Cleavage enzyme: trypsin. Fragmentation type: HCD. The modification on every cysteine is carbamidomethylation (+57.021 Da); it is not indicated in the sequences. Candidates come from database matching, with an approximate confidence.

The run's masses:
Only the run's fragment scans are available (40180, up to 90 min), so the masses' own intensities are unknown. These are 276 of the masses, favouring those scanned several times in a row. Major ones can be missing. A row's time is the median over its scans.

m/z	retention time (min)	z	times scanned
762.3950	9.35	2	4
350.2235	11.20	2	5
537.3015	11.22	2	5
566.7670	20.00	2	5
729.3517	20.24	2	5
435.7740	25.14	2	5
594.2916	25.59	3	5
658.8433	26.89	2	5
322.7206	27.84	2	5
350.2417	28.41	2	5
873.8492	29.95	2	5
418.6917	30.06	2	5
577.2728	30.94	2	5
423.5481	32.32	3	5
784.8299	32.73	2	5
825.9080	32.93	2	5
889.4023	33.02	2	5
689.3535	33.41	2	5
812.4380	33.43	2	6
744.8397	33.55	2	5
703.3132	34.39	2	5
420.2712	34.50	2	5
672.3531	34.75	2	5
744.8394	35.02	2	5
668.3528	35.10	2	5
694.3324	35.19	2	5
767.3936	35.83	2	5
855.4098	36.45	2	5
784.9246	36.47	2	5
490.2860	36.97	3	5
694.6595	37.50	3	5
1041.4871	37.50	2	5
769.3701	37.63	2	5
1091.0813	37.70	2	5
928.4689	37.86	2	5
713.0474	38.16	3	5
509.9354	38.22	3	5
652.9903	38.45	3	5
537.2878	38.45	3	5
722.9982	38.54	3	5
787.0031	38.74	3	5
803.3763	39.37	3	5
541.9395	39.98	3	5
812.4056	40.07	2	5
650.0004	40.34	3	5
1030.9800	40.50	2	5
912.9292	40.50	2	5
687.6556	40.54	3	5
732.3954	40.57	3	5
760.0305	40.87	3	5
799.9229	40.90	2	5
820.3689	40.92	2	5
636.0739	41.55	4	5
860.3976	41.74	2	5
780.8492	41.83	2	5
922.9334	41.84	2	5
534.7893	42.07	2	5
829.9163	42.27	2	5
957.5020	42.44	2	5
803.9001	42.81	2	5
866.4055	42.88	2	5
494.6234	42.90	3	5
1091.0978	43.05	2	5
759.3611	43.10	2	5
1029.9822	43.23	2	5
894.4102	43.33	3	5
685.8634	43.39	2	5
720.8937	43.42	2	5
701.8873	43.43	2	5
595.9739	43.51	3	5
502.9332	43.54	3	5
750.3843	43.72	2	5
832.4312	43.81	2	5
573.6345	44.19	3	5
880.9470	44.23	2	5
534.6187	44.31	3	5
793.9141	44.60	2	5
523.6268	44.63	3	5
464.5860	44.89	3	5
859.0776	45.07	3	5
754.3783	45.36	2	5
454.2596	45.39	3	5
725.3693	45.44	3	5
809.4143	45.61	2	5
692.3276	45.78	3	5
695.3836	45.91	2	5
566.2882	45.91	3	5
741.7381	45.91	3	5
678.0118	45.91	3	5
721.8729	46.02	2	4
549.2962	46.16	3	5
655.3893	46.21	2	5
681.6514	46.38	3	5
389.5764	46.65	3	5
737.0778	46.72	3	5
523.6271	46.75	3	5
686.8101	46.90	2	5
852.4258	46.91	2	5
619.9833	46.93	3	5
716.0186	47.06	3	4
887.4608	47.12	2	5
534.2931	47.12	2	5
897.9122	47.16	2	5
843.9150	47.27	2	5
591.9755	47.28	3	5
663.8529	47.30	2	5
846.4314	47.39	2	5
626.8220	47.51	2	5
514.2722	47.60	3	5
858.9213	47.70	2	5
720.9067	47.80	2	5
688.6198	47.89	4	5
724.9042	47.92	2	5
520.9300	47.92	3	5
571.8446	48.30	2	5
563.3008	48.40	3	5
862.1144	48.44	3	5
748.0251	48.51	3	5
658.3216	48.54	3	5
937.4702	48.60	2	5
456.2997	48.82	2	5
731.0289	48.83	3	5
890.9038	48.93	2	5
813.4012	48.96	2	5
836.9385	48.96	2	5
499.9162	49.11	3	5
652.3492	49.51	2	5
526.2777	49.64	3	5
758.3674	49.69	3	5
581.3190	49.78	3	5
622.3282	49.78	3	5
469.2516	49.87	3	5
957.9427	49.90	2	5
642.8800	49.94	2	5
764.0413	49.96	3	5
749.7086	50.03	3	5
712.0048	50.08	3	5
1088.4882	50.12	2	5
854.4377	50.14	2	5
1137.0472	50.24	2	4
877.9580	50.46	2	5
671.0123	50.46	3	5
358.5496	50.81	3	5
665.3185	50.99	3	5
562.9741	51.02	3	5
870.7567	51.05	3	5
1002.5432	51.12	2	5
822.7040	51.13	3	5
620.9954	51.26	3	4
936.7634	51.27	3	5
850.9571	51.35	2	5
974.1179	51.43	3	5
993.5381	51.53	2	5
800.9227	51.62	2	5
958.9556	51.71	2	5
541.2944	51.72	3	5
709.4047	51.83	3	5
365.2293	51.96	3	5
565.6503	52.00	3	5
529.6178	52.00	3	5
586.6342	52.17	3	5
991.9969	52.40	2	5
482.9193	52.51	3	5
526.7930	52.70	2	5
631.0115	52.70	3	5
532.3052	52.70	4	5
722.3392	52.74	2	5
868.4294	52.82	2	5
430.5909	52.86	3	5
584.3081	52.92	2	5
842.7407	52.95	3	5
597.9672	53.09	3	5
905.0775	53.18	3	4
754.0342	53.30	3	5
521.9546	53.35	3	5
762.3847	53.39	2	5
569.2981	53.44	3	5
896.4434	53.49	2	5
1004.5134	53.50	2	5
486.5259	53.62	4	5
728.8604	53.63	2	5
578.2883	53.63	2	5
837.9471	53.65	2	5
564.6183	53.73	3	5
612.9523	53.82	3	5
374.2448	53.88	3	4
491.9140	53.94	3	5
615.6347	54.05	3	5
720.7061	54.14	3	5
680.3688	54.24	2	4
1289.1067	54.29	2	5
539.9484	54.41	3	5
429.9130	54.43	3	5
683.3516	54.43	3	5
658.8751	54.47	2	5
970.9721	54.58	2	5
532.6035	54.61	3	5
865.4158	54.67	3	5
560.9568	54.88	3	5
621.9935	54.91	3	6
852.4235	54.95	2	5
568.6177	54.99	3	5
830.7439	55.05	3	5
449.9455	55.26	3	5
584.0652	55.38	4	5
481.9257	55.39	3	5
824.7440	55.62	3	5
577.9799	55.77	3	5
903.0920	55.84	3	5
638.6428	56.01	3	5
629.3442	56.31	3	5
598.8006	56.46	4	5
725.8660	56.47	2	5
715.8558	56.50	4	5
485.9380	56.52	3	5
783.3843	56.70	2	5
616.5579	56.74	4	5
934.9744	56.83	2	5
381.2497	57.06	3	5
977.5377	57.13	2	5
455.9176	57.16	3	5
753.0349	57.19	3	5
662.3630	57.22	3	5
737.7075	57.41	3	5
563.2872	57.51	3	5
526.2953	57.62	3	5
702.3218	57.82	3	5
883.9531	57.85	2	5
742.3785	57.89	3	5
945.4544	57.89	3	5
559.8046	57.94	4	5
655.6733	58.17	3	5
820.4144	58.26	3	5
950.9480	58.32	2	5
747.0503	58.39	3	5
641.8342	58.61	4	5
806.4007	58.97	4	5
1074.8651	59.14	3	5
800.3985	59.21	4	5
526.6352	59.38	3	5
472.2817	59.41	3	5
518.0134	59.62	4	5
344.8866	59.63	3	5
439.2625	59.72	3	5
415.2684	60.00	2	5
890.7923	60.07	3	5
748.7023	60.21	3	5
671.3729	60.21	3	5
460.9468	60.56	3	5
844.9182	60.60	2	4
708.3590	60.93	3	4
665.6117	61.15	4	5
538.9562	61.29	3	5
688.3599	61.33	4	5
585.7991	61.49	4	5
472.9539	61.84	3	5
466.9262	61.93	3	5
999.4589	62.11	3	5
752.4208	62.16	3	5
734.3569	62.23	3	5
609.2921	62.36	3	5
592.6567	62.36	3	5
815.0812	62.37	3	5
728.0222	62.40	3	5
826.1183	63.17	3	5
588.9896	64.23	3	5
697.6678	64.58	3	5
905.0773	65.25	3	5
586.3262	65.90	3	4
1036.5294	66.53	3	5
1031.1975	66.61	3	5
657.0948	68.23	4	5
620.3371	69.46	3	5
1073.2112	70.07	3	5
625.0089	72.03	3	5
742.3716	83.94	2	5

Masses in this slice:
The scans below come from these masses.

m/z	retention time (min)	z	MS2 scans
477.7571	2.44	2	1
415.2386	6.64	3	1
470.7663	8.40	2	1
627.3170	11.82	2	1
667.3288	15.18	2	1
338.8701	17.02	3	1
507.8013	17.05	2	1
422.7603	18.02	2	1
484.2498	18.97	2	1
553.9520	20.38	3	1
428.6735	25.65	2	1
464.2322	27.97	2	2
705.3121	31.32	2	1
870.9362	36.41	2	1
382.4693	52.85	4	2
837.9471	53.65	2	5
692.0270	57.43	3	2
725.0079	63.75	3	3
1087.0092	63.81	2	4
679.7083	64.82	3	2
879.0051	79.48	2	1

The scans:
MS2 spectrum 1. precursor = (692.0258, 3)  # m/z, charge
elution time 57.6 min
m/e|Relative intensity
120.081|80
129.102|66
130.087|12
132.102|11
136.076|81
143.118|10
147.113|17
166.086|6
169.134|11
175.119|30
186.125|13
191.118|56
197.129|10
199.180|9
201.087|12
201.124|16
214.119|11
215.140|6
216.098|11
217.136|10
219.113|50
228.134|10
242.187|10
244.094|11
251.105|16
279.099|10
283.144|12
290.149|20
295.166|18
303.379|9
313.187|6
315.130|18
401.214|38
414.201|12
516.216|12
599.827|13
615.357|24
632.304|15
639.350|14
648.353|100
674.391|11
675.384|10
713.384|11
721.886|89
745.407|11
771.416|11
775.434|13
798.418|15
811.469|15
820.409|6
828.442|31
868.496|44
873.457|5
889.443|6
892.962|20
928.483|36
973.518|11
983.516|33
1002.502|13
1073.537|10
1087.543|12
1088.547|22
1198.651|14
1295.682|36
Peak assignments: y_1 +R 175.119, y_3 +PE 401.214, y_7 811.469, y_8 +G 868.496, y_9 +D 983.516, y_11 +SK 1198.651, y_11 2+ 599.827, y_12 2+ +P 648.353, y_13 2+ +F 721.886, y_14 2+ +V 771.416, y_15 2+ +N 828.442, y_16 2+ +E 892.962, y_17 2+ +A 928.483, b_2 +AF 219.113, b_3 +A 290.149, b_6 +ENV 632.304, y_12-H2O 2+ 639.350, b_10-H2O 1073.537, a_2 191.118, int. PV-CO 169.134, int. NV-CO 186.125, int. PV 197.129, int. AE 201.087, int. VT 201.124, int. NV 214.119, int. TI 215.140, int. EN-CO 216.098, int. EN 244.094, int. PSK 313.187, int. AEN 315.130, int. AENV 414.201, Imm-F 120.081
Leading candidate: AFAENVFPSKDGPVTIPER
Match confidence: 99%

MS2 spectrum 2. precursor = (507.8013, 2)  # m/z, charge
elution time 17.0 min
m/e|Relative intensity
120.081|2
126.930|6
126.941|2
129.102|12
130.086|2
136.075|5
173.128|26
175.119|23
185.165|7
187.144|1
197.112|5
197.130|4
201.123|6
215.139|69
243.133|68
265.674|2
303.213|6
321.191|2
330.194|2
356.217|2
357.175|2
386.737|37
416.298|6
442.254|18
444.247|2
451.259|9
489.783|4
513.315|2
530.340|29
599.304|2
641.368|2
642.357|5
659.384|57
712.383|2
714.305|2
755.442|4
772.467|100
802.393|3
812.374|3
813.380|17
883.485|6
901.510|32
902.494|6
Peak assignments: y_2 +RK 303.213, y_3 +L 416.298, y_4 +N 530.340, y_4 2+ 265.674, y_5 +E 659.384, y_5 2+ 330.194, y_6 +I 772.467, y_6 2+ 386.737, y_7 +E 901.510, y_7 2+ 451.259, b_2 +IE 243.133, b_3 +I 356.217, b_5 +EN 599.304, b_6 +L 712.383, y_1-H2O 129.102, y_1-NH3 130.086, y_4-NH3 513.315, y_5-H2O 641.368, y_5-NH3 642.357, y_5-H2O 2+ 321.191, y_6-NH3 755.442, y_7-H2O 2+ 442.254, a_2 215.139, int. IEN 357.175
Leading candidate: IEIENLRK
Match confidence: 99%

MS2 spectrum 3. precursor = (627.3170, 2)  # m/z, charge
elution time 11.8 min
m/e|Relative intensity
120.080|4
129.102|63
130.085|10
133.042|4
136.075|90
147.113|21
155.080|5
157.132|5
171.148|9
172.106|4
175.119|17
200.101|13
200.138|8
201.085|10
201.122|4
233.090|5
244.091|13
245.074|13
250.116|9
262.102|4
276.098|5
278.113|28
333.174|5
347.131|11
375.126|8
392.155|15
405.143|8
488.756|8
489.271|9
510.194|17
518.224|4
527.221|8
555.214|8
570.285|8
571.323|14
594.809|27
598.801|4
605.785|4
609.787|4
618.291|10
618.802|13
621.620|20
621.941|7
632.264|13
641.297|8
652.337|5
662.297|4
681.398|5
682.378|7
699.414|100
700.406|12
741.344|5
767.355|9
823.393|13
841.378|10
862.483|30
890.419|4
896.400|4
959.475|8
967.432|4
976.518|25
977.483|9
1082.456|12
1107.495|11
Peak assignments: y_1 +K 147.113, y_3 +GE 333.174, y_4 +R 489.271, y_6 +PL 699.414, y_7 +Y 862.483, y_8 +N 976.518, y_8 2+ 488.756, y_9 2+ +Y 570.285, y_10 2+ +G 598.801, b_3 +GGY 278.113, b_4 +N 392.155, b_5 +Y 555.214, b_10 1107.495, y_1-H2O 129.102, y_1-NH3 130.085, y_6-H2O 681.398, y_6-NH3 682.378, y_8-NH3 959.475, b_4-NH3 375.126, a_3 250.116, a_5 527.221, precursor-NH3 2+ 618.802, Imm-Y 136.075
Leading candidate: GGYNYPLRGEK
Match confidence: 99%

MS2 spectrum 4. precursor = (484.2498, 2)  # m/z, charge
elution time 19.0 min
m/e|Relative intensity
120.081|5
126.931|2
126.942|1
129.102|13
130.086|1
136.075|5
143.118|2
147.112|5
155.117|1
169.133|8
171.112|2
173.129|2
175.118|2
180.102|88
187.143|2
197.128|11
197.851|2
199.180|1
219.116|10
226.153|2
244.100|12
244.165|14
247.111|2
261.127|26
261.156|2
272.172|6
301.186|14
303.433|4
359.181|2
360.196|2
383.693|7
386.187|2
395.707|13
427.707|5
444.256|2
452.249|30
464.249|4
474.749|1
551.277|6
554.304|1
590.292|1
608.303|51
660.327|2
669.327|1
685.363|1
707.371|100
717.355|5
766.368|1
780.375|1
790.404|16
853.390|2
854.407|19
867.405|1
Peak assignments: y_1 +K 147.112, y_2 +P 244.165, y_3 +G 301.186, y_4 +Y 464.249, y_5 +S 551.277, y_6 +G 608.303, y_7 +V 707.371, y_8 +M[+15.9949] 854.407, y_8 2+ 427.707, b_2 +LM[+15.9949] 261.127, b_3 +V 360.196, y_1-H2O 129.102, y_1-NH3 130.086, y_2-H2O 226.153, y_6-H2O 590.292, y_8-CH4SO 790.404, y_8-CH4SO 2+ 395.707, b_2-CH4SO 197.128, precursor-CH4SO 2+ 452.249, int. M[+15.9949]V-CO 219.116, int. M[+15.9949]V 247.111, Imm-Y 136.075
Leading candidate: LM[+15.9949]VGSYGPK
Match confidence: 99%

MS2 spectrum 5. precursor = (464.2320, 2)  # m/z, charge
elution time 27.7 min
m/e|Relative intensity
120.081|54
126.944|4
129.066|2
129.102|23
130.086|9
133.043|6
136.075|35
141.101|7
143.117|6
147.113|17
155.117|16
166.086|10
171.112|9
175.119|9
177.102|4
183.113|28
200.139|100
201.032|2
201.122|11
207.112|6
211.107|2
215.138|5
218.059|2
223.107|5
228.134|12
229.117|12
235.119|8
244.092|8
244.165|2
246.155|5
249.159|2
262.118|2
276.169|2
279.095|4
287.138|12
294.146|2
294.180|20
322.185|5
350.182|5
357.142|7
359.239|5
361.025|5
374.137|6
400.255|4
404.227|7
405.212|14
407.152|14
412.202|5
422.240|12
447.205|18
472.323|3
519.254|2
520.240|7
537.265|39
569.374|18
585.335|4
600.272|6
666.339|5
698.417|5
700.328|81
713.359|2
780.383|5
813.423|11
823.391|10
Peak assignments: y_1 +K 147.113, y_2 +F 294.180, y_3 +Q 422.240, y_4 +D 537.265, y_5 +Y 700.328, y_6 +L 813.423, b_2 +NL 228.134, y_1-H2O 129.102, y_1-NH3 130.086, y_2-H2O 276.169, y_3-H2O 404.227, y_3-NH3 405.212, y_4-H2O 519.254, y_4-NH3 520.240, b_2-NH3 211.107, a_2 200.139, int. DQ 244.092, int. YD 279.095, int. YDQ 407.152, Imm-F 120.081, Imm-Y 136.075
Leading candidate: NLYDQFK
Match confidence: 98%

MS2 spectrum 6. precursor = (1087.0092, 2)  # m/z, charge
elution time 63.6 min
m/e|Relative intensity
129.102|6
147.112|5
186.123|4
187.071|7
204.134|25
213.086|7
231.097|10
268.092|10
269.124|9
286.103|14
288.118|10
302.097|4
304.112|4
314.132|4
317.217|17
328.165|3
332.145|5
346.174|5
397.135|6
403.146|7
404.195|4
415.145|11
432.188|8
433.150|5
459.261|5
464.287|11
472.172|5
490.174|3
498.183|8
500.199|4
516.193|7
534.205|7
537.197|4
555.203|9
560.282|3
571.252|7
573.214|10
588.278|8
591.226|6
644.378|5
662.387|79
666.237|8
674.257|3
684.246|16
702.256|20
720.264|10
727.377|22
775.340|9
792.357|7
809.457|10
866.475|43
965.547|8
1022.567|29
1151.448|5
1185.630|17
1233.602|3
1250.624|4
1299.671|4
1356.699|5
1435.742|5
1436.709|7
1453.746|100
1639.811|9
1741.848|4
Peak assignments: y_1 +K 147.112, y_2 +G 204.134, y_3 +L 317.217, y_4 +F 464.287, y_6 +PT 662.387, y_7 +F 809.457, y_8 +G 866.475, y_9 +V 965.547, y_10 +G 1022.567, y_11 +Y 1185.630, y_12 +N 1299.671, y_13 +G 1356.699, y_14 +P 1453.746, y_14 2+ 727.377, y_16 +GE 1639.811, b_3 +DST 304.112, b_5 +ET 534.205, b_6 +G 591.226, b_7 +E 720.264, b_11 1151.448, y_1-H2O 129.102, y_2-H2O 186.123, y_6-H2O 644.378, y_14-H2O 1435.742, y_14-NH3 1436.709, b_3-H2O 286.103, b_4-H2O 415.145, b_5-H2O 516.193, b_6-H2O 573.214, b_7-H2O 702.256, int. GE 187.071, int. TE-H2O 213.086, int. TE 231.097, int. PGN 269.124, int. ETG 288.118, int. TET-H2O 314.132, int. FPT-H2O 328.165, int. TET 332.145, int. FPT 346.174, int. PGNY 432.188, int. PTFL 459.261, int. PGNYGV 588.278
Leading candidate: DSTETGEPGNYGVGFPTFLGK
Match confidence: 99%

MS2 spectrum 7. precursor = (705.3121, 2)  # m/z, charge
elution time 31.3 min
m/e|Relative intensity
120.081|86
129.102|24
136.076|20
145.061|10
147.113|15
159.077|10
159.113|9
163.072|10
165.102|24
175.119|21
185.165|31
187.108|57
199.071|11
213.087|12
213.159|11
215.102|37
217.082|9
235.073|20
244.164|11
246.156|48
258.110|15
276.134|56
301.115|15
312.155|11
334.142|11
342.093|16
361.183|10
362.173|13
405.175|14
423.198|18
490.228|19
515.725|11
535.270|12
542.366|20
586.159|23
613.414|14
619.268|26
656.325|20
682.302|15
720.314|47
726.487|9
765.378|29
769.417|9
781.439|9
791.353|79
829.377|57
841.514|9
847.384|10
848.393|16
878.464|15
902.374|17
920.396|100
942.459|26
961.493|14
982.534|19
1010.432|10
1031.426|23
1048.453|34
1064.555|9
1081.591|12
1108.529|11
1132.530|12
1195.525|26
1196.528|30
Peak assignments: y_1 +R 175.119, y_2 +A 246.156, y_3 +D 361.183, y_6 +TEE 720.314, y_9 +QEA 1048.453, y_10 +F 1195.525, b_2 +DV 215.102, b_3 +F 362.173, b_4 +Q 490.228, b_5 +E 619.268, b_7 +AT 791.353, b_8 +E 920.396, y_9-H2O 2+ 515.725, b_9-H2O 1031.426, a_2 187.108, int. QE 258.110, int. FQ 276.134, int. FQE 405.175, Imm-F 120.081, y_10 M+1 1196.528
Leading candidate: DVFQEATEEDAR
Match confidence: 99%

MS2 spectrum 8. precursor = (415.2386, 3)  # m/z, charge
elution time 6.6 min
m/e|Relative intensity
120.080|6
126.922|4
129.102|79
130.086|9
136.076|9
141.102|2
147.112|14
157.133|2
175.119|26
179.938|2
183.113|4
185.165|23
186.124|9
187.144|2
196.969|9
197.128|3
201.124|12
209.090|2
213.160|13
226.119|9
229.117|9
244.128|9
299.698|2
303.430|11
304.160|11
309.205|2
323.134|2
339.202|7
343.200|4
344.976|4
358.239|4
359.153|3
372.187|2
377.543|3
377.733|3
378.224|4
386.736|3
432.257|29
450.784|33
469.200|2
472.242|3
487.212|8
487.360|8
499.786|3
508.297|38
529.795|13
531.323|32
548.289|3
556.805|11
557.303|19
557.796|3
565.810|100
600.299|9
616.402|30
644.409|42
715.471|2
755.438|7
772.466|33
Peak assignments: y_1 +R 175.119, y_2 +E 304.160, y_3 +K 432.257, y_4 +V 531.323, y_5 +I 644.409, y_6 +Q 772.466, y_6 2+ 386.736, y_7 2+ +K 450.784, y_8 2+ +D 508.297, y_8 3+ 339.202, y_9 2+ +D 565.810, y_9 3+ 377.543, b_2 +ID 229.117, b_4 +DK 472.242, b_5 +Q 600.299, y_6-NH3 755.438, y_6-H2O 2+ 377.733, y_6-NH3 2+ 378.224, y_8-NH3 2+ 499.786, y_9-H2O 2+ 556.805, y_9-NH3 2+ 557.303, a_2 201.124, int. IV-CO 185.165, int. IV 213.160, int. DK 244.128, int. DDK 359.153, int. DKQ 372.187, int. DDKQ 487.212
Leading candidate: IDDKQIVKER
Match confidence: 99%

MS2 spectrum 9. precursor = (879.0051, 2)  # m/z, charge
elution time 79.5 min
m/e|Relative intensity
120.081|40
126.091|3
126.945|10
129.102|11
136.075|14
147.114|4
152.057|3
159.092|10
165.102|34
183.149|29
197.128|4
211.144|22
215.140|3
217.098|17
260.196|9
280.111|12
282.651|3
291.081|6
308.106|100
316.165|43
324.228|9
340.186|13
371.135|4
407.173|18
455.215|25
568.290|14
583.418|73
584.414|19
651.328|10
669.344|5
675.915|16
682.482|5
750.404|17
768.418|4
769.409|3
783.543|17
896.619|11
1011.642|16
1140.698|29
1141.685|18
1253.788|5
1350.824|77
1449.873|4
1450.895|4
Peak assignments: y_1 +K 147.114, y_2 +L 260.196, y_5 +PLI 583.418, y_6 +V 682.482, y_7 +T 783.543, y_8 +I 896.619, y_9 +D 1011.642, y_10 +E 1140.698, y_11 +I 1253.788, y_12 +P 1350.824, y_12 2+ 675.915, y_13 +V 1449.873, b_2 +FC 308.106, b_3 +V 407.173, y_1-H2O 129.102, a_2 280.111, int. PI-CO 183.149, int. VP 197.128, int. PI 211.144, int. IT 215.140, int. PLI 324.228, int. PIE 340.186, int. PIED 455.215, int. PIEDIT 669.344, Imm-F 120.081
Leading candidate: FCVPIEDITVPLILK
Match confidence: 90%

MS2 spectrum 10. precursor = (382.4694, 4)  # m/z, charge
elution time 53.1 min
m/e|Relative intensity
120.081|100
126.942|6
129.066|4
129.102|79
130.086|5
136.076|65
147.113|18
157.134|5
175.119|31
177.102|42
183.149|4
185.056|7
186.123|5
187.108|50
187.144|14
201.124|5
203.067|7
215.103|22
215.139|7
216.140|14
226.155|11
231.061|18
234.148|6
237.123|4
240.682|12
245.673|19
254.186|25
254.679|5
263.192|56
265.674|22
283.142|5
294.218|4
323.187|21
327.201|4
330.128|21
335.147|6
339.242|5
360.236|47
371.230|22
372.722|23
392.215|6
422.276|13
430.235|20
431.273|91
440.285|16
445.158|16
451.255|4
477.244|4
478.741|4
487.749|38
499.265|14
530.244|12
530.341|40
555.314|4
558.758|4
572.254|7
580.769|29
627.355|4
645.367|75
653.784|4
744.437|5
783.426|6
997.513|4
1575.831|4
Peak assignments: y_1 +R 175.119, y_3 +GK 360.236, y_4 +A 431.273, y_4 2+ 216.140, y_5 +V 530.341, y_5 2+ 265.674, y_6 +D 645.367, y_6 2+ 323.187, y_7 +V 744.437, y_7 2+ 372.722, y_8 2+ +D 430.235, y_9 2+ +D 487.749, b_2 +PK 226.155, b_3 +L 339.242, b_4 +T 440.285, b_7 +IDD 783.426, b_7 2+ 392.215, b_9 +VD 997.513, b_9 2+ 499.265, y_6-H2O 627.355, y_9-H2O 2+ 478.741, b_4-H2O 422.276, int. AG 129.066, int. GK 186.123, int. DV-CO 187.108, int. LT-CO 187.144, int. DD-CO 203.067, int. DV 215.103, int. LT 215.139, int. DD 231.061, int. DDV 330.128, int. DDVD 445.158
Leading candidate: PKLTIDDVDVAGKR
Match confidence: 99%

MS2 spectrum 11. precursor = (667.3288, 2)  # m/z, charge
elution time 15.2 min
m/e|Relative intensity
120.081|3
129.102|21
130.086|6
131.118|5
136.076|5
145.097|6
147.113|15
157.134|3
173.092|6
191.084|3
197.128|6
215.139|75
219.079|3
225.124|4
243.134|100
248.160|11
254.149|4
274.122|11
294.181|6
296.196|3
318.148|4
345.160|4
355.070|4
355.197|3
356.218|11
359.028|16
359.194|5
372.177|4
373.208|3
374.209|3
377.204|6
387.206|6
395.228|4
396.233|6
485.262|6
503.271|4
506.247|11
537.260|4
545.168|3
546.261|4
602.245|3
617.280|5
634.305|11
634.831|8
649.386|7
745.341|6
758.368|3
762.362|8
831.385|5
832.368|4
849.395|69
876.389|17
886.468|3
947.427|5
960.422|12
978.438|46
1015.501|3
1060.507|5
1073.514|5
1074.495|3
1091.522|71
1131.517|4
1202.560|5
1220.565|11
Peak assignments: y_1 +K 147.113, y_2 +T 248.160, y_3 +E 377.204, y_4 +E 506.247, y_5 +Q 634.305, y_6 +Q 762.362, y_7 +S 849.395, y_8 +E 978.438, y_9 +L 1091.522, y_9 2+ 546.261, y_10 +E 1220.565, b_2 +LE 243.134, b_3 +L 356.218, b_4 +E 485.262, y_1-H2O 129.102, y_1-NH3 130.086, y_3-H2O 359.194, y_5-NH3 617.280, y_6-NH3 745.341, y_7-H2O 831.385, y_7-NH3 832.368, y_8-H2O 960.422, y_9-H2O 1073.514, y_9-NH3 1074.495, y_9-H2O 2+ 537.260, y_10-H2O 1202.560, b_2-H2O 225.124, a_2 215.139, int. ELE 372.177
Leading candidate: LELESQQEETK
Match confidence: 99%

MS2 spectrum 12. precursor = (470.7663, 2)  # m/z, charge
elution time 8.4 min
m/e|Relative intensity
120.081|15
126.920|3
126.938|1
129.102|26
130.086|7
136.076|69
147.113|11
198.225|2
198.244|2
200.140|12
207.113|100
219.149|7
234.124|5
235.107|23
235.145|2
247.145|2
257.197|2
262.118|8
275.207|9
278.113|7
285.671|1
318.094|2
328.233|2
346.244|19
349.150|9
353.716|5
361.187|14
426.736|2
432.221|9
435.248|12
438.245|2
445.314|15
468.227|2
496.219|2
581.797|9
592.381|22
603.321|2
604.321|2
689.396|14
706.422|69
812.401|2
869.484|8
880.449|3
Peak assignments: y_1 +K 147.113, y_2 +K 275.207, y_3 +A 346.244, y_4 +V 445.314, y_5 +F 592.381, y_6 +N 706.422, y_6 2+ 353.716, y_7 +Y 869.484, y_7 2+ 435.248, b_2 +AY 235.107, b_3 +N 349.150, b_4 +F 496.219, y_1-H2O 129.102, y_1-NH3 130.086, y_2-H2O 257.197, y_3-H2O 328.233, y_6-NH3 689.396, y_7-NH3 2+ 426.736, a_2 207.113, a_4 468.227, int. AK 200.140, int. FV-CO 219.149, int. NF-CO 234.124, int. FV 247.145, int. NF 262.118, int. YN 278.113, int. NFV 361.187, int. NFVA 432.221, Imm-F 120.081, Imm-Y 136.076
Leading candidate: AYNFVAKK
Match confidence: 99%

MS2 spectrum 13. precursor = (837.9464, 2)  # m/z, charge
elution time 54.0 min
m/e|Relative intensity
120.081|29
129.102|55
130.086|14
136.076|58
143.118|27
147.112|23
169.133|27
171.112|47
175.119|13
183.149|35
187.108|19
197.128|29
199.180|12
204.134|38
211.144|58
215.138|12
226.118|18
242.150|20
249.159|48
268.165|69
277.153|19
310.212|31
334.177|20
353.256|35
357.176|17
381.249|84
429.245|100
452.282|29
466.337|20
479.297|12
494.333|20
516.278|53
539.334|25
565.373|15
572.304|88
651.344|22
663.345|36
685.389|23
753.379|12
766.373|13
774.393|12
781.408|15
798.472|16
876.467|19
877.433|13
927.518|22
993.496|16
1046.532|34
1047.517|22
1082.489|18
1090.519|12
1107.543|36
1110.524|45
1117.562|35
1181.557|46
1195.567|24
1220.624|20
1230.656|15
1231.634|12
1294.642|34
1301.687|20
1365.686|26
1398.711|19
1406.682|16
Peak assignments: y_1 +K 147.112, y_2 +G 204.134, y_4 +PQ 429.245, y_5 +S 516.278, y_6 +F 663.345, y_10 1110.524, y_11 +A 1181.557, y_12 +L 1294.642, y_13 +A 1365.686, y_15 2+ +PV 781.408, b_2 +LP 211.144, b_3 +V 310.212, b_4 +A 381.249, b_5 +L 494.333, b_6 +A 565.373, y_1-H2O 129.102, y_1-NH3 130.086, y_2-NH3 187.108, y_10-CH4SO 1046.532, y_11-CH4SO 1117.562, y_13-CH4SO 1301.687, a_2 183.149, a_4 353.256, a_5 466.337, int. PVA 268.165, int. VFS 334.177, Imm-F 120.081
Leading candidate: LPVALASM[+15.9949]NVFSPQGK
Match confidence: 99%

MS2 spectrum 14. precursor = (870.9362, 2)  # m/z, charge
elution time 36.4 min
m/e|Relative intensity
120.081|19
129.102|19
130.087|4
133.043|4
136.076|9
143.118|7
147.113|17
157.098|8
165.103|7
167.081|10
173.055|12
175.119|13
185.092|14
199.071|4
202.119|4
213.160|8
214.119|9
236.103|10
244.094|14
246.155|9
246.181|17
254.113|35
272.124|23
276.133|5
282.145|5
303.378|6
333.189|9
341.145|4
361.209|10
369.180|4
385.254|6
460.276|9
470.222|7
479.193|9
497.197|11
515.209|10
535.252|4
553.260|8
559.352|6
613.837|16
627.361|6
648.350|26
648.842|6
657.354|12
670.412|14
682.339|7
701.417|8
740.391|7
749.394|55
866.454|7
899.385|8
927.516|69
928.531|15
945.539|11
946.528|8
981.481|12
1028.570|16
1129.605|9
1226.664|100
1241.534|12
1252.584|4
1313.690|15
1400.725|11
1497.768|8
Peak assignments: y_1 +K 147.113, y_2 +V 246.181, y_3 +D 361.209, y_4 +V 460.276, y_5 +V 559.352, y_7 +AA 701.417, y_9 +PE 927.516, y_10 +T 1028.570, y_11 +T 1129.605, y_12 +P 1226.664, y_12 2+ 613.837, y_13 +S 1313.690, y_13 2+ 657.354, y_14 +S 1400.725, y_15 +P 1497.768, y_15 2+ 749.394, b_2 +DG 173.055, b_3 +A 244.094, b_4 +P 341.145, b_6 +SS 515.209, y_1-H2O 129.102, y_1-NH3 130.087, y_13-H2O 2+ 648.350, y_13-NH3 2+ 648.842, y_15-H2O 2+ 740.391, b_6-H2O 497.197, int. PS-CO 157.098, int. PS-H2O 167.081, int. PS 185.092, int. PSS-H2O 254.113, int. PSS 272.124, int. PSSP 369.180, int. PSSPT 470.222
Leading candidate: DGAPSSPTTPEAAVVDVK
Match confidence: 99%

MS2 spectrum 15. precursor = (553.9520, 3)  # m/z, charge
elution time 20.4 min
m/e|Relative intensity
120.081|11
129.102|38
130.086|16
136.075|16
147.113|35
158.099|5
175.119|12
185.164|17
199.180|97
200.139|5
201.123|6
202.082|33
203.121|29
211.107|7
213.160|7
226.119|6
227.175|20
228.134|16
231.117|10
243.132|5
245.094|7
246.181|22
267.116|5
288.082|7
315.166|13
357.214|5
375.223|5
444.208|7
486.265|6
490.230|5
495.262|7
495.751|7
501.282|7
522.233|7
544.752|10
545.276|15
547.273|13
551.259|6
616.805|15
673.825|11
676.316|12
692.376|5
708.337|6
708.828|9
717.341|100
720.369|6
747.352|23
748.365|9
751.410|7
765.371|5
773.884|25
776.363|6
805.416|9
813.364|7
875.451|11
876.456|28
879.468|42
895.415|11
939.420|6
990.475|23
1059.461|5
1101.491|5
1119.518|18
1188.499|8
Peak assignments: y_1 +K 147.113, y_2 +V 246.181, y_3 +E 375.223, y_5 +GD 547.273, y_6 +E 676.316, y_7 +A 747.352, y_8 +K 875.451, y_9 +D 990.475, y_10 +E 1119.518, y_11 2+ +L 616.805, y_12 2+ +N 673.825, y_13 2+ +S 717.341, y_14 2+ +I 773.884, b_2 +II 227.175, y_1-H2O 129.102, y_1-NH3 130.086, y_3-H2O 357.214, y_10-H2O 2+ 551.259, y_13-H2O 2+ 708.337, y_13-NH3 2+ 708.828, y_14-NH3 2+ 765.371, b_14-H2O 2+ 748.365, a_2 199.180, int. KA 200.139, int. IS 201.123, int. SN 202.082, int. NL 228.134, int. LE 243.132, int. ISN 315.166, int. SNLE 444.208
Leading candidate: IISNLEDKAEGDEVK
Match confidence: 99%

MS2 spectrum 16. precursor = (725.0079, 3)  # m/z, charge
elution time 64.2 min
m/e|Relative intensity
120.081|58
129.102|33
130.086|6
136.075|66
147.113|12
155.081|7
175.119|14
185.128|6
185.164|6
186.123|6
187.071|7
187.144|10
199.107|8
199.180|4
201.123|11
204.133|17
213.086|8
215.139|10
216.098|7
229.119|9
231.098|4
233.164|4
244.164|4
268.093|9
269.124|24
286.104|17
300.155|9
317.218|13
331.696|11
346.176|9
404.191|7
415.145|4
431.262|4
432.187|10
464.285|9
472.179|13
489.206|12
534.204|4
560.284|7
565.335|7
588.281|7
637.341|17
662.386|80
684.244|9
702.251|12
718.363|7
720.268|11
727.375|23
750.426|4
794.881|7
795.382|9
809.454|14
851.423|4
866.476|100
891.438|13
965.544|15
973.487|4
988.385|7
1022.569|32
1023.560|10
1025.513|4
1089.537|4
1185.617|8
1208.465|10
The same neutral mass as scan 6, in a different charge state. Recurring here: that scan's y_4, y_6, y_7, y_8, y_9, y_10, y_11 and y_14 2+.
Peak assignments: y_1 +K 147.113, y_2 +G 204.133, y_3 +L 317.218, y_4 +F 464.285, y_5 +T 565.335, y_6 +P 662.386, y_6 2+ 331.696, y_7 +F 809.454, y_8 +G 866.476, y_9 +V 965.544, y_10 +G 1022.569, y_11 +Y 1185.617, y_14 2+ +PGN 727.375, b_5 534.204, b_7 +GE 720.268, b_10 +PGN 988.385, b_12 +YG 1208.465, y_1-H2O 129.102, y_1-NH3 130.086, y_2-H2O 186.123, y_14-H2O 2+ 718.363, b_3-H2O 286.104, b_4-H2O 415.145, b_7-H2O 702.251, int. PG 155.081, int. GE 187.071, int. PT 199.107, int. TE-H2O 213.086, int. TE 231.098, int. PGN 269.124, int. FPT 346.176, int. PGNY 432.187, int. PGNYG 489.206, int. PGNYGV 588.281, Imm-F 120.081, Imm-Y 136.075
Leading candidate: DSTETGEPGNYGVGFPTFLGK
Match confidence: 99%

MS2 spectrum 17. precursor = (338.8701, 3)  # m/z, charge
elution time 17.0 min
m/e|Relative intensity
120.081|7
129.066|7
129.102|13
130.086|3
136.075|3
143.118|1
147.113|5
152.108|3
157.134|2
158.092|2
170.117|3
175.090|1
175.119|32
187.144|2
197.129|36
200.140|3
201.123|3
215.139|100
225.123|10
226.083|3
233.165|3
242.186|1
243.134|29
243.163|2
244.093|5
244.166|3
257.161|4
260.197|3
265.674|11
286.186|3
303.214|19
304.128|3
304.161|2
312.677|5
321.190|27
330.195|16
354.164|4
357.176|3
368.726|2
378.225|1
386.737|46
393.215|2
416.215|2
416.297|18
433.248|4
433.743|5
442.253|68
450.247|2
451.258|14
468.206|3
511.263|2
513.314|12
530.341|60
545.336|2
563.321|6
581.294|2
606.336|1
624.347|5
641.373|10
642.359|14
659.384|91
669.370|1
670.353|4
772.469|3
Same neutral mass as scan 2, in a different charge state and at about the same time. The peaks in common include that scan's y_3, y_4, y_4 2+, y_5, y_5 2+, y_6, y_6 2+ and y_7 2+.
Peak assignments: y_1 +K 147.113, y_2 +R 303.214, y_3 +L 416.297, y_4 +N 530.341, y_4 2+ 265.674, y_5 +E 659.384, y_5 2+ 330.195, y_6 +I 772.469, y_6 2+ 386.737, y_7 2+ +E 451.258, b_2 +IE 243.134, y_1-H2O 129.102, y_1-NH3 130.086, y_2-NH3 286.186, y_3-NH3 2+ 200.140, y_4-NH3 513.314, y_4-NH3 2+ 257.161, y_5-H2O 641.373, y_5-NH3 642.359, y_5-H2O 2+ 321.190, y_6-NH3 2+ 378.225, y_7-H2O 2+ 442.253, b_2-H2O 225.123, b_5-H2O 581.294, a_2 215.139, int. EN-H2O 226.083, int. EN 244.093, int. IEN 357.176
Leading candidate: IEIENLRK
Match confidence: 99%

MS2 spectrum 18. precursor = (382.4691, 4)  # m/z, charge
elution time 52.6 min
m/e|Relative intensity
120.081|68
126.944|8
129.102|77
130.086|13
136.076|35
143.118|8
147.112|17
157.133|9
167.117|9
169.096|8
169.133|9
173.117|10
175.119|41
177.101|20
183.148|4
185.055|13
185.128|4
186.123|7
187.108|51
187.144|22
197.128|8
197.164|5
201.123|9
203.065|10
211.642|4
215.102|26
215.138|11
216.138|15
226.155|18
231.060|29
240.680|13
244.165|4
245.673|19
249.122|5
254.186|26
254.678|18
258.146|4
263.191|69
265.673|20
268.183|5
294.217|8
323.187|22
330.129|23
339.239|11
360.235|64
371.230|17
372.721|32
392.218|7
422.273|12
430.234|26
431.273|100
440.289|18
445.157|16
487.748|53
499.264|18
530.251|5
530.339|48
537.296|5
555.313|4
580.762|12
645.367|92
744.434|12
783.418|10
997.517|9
Same precursor as scan 10 and at about the same time. Recurring here: that scan's y_5, y_5 2+, y_6, y_6 2+, y_7, y_7 2+, y_8 2+ and y_9 2+.
Peak assignments: y_1 +R 175.119, y_3 +GK 360.235, y_4 +A 431.273, y_4 2+ 216.138, y_5 +V 530.339, y_5 2+ 265.673, y_6 +D 645.367, y_6 2+ 323.187, y_7 +V 744.434, y_7 2+ 372.721, y_8 2+ +D 430.234, y_9 2+ +D 487.748, b_2 +PK 226.155, b_3 +L 339.239, b_4 +T 440.289, b_7 +IDD 783.418, b_7 2+ 392.218, b_9 +VD 997.517, b_9 2+ 499.264, b_4-H2O 422.273, b_4-H2O 2+ 211.642, b_5-H2O 2+ 268.183, int. GK 186.123, int. DV-CO 187.108, int. LT-CO 187.144, int. LT-H2O 197.128, int. DD-CO 203.065, int. DV 215.102, int. LT 215.138, int. DD 231.060, int. DDV 330.129, int. DDVD 445.157
Leading candidate: PKLTIDDVDVAGKR
Match confidence: 99%

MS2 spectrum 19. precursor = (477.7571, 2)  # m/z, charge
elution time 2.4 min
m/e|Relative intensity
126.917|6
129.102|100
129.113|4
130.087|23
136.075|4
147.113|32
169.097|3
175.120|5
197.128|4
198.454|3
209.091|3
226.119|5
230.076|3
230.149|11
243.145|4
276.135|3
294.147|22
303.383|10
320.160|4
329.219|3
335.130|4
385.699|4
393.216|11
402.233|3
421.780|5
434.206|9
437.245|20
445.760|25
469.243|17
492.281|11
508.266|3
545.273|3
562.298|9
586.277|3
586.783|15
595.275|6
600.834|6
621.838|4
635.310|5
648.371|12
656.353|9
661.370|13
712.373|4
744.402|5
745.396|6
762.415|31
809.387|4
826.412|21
Peak assignments: y_1 +K 147.113, y_2 +M[+15.9949] 294.147, y_3 +V 393.216, y_4 +V 492.281, y_6 +GY 712.373, y_7 +N 826.412, b_2 +KN 243.145, b_5 +GYV 562.298, b_6 +V 661.370, y_1-H2O 129.102, y_1-NH3 130.087, y_2-CH4SO 230.149, y_2-H2O 276.135, y_3-CH4SO 329.219, y_6-CH4SO 648.371, y_7-CH4SO 762.415, y_7-NH3 809.387, b_2-NH3 226.119, b_5-NH3 545.273, b_7-CH4SO 744.402, precursor-CH4SO 2+ 445.760, precursor-NH3 2+ 469.243, int. GYV 320.160, int. NGYV 434.206, Imm-Y 136.075
Leading candidate: KNGYVVM[+15.9949]K
Match confidence: 99%

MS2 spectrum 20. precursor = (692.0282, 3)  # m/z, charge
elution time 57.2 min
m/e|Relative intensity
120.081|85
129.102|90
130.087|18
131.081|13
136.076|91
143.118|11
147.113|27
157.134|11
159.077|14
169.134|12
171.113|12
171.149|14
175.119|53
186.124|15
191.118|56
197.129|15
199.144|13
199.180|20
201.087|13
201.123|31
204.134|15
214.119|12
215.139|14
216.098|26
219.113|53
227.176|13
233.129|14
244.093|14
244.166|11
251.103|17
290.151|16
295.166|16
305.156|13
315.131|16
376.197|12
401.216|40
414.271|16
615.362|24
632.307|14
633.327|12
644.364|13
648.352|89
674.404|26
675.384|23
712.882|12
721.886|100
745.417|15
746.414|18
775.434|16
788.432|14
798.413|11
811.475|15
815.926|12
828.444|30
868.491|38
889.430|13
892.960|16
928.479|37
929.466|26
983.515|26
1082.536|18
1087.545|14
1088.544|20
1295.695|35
The same precursor as scan 1 and at about the same time. Shared peaks include scan 1's y_7, y_8, y_9, y_12 2+, y_13 2+, y_15 2+, y_16 2+ and y_17 2+.
Peak assignments: y_1 +R 175.119, y_3 +PE 401.216, y_7 811.475, y_8 +G 868.491, y_9 +D 983.515, y_12 +PSK 1295.695, y_12 2+ 648.352, y_13 2+ +F 721.886, y_15 2+ +NV 828.444, y_16 2+ +E 892.960, y_17 2+ +A 928.479, b_2 +AF 219.113, b_3 +A 290.151, b_6 +ENV 632.307, y_13-H2O 2+ 712.882, a_2 191.118, int. PV-CO 169.134, int. NV-CO 186.124, int. PV 197.129, int. AE 201.087, int. VT 201.123, int. NV 214.119, int. TI 215.139, int. EN-CO 216.098, int. EN 244.093, int. AEN 315.131, Imm-F 120.081
Leading candidate: AFAENVFPSKDGPVTIPER
Match confidence: 99%

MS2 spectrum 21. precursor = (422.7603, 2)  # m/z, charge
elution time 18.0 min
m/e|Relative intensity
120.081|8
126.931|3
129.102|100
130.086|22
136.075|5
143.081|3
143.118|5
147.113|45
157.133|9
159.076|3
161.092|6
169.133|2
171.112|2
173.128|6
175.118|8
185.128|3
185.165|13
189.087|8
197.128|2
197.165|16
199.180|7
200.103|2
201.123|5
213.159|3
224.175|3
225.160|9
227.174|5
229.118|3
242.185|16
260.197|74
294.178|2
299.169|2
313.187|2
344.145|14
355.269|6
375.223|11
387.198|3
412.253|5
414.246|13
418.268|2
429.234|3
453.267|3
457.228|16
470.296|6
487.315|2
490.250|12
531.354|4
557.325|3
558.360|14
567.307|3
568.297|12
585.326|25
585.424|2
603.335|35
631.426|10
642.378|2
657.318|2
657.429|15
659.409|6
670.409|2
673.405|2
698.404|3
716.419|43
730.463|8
Peak assignments: y_1 +K 147.113, y_2 +L 260.197, y_3 +D 375.223, y_4 +D 490.250, y_5 +I 603.335, y_6 +L 716.419, b_2 +KL 242.185, b_3 +I 355.269, b_4 +D 470.296, b_5 +D 585.326, b_6 +L 698.404, y_1-H2O 129.102, y_1-NH3 130.086, b_2-H2O 224.175, b_2-NH3 225.160, b_4-NH3 453.267, b_5-H2O 567.307, b_5-NH3 568.297, a_5 557.325, a_6 670.409, precursor-NH3 2+ 414.246, int. LI-CO 199.180, int. ID-CO 201.123, int. LI 227.174, int. ID 229.118, int. IDD 344.145, int. LIDD 457.228
Leading candidate: KLIDDLK
Match confidence: 99%

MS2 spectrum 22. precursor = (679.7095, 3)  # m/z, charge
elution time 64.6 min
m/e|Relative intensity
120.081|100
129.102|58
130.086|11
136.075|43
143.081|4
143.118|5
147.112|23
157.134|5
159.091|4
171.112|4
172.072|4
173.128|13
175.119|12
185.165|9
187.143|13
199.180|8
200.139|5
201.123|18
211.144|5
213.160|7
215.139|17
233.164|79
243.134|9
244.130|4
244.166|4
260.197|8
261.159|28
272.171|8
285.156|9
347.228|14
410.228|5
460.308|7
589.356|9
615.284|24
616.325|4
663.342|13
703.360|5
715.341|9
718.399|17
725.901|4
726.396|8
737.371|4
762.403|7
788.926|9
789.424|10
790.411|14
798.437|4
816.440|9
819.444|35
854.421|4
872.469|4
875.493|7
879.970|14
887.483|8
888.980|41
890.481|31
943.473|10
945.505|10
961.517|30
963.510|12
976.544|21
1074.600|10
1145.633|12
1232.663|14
Peak assignments: y_1 +K 147.112, y_2 +I 260.197, y_3 +S 347.228, y_4 +L 460.308, y_5 +E 589.356, y_6 +E 718.399, y_7 +T 819.444, y_7 2+ 410.228, y_8 +A 890.481, y_9 +A 961.517, y_10 +L 1074.600, y_11 +A 1145.633, y_12 +S 1232.663, y_15 2+ +TDK 788.926, y_17 2+ +SL 888.980, b_2 +FL 261.159, b_9 963.510, y_1-H2O 129.102, y_1-NH3 130.086, y_8-H2O 872.469, y_17-H2O 2+ 879.970, b_9-H2O 945.505, a_2 233.164, int. AA 143.081, int. LS-CO 173.128, int. LT-CO 187.143, int. LS 201.123, int. LT 215.139, int. EL 243.134, int. DK 244.130, Imm-F 120.081, y_15 2+ M+1 789.424
Leading candidate: FLSLTDKSALAATEELSIK
Match confidence: 99%
Probably mixed in: GNLVTLVPDLYR, 2+, precursor 680.39. Ions: b_2 172.072, y_1 175.119, b_3 285.156, y_5 663.342, y_7 875.493, y_8 976.544

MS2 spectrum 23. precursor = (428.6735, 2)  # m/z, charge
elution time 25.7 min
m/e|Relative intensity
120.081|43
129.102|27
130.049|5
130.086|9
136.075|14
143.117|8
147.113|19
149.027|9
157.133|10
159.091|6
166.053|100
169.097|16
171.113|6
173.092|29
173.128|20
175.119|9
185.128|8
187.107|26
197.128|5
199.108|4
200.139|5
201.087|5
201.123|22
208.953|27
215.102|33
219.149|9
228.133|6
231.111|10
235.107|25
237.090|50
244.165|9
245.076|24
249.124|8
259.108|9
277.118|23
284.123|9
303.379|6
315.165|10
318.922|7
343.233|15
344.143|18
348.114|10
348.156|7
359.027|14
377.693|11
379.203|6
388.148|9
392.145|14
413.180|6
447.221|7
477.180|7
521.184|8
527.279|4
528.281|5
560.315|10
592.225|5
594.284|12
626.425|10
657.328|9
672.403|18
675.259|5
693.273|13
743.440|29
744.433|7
Peak assignments: y_1 +M[+15.9949] 166.053, y_2 +A 237.090, b_2 +VD 215.102, b_3 +E 344.143, y_2-CH4SO 173.092, y_6-CH4SO 693.273, a_2 187.107, int. FEA 348.156, int. DEF 392.145, int. DEFE 521.184, Imm-F 120.081
Leading candidate: VDEFEAM[+15.9949]
Match confidence: 95%

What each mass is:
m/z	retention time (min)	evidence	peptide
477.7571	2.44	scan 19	KNGYVVM[+15.9949]K
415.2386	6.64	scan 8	IDDKQIVKER
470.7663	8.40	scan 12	AYNFVAKK
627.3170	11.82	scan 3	GGYNYPLRGEK
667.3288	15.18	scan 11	LELESQQEETK
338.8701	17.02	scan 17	IEIENLRK
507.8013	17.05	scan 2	IEIENLRK
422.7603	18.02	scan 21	KLIDDLK
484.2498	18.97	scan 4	LM[+15.9949]VGSYGPK
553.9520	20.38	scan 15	IISNLEDKAEGDEVK
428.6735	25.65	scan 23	VDEFEAM[+15.9949]
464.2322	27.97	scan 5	NLYDQFK
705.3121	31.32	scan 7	DVFQEATEEDAR
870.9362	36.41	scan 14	DGAPSSPTTPEAAVVDVK
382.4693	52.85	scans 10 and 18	PKLTIDDVDVAGKR
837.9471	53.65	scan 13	LPVALASM[+15.9949]NVFSPQGK
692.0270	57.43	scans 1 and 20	AFAENVFPSKDGPVTIPER
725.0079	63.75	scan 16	DSTETGEPGNYGVGFPTFLGK
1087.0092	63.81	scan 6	DSTETGEPGNYGVGFPTFLGK
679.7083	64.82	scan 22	FLSLTDKSALAATEELSIK
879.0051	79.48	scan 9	FCVPIEDITVPLILK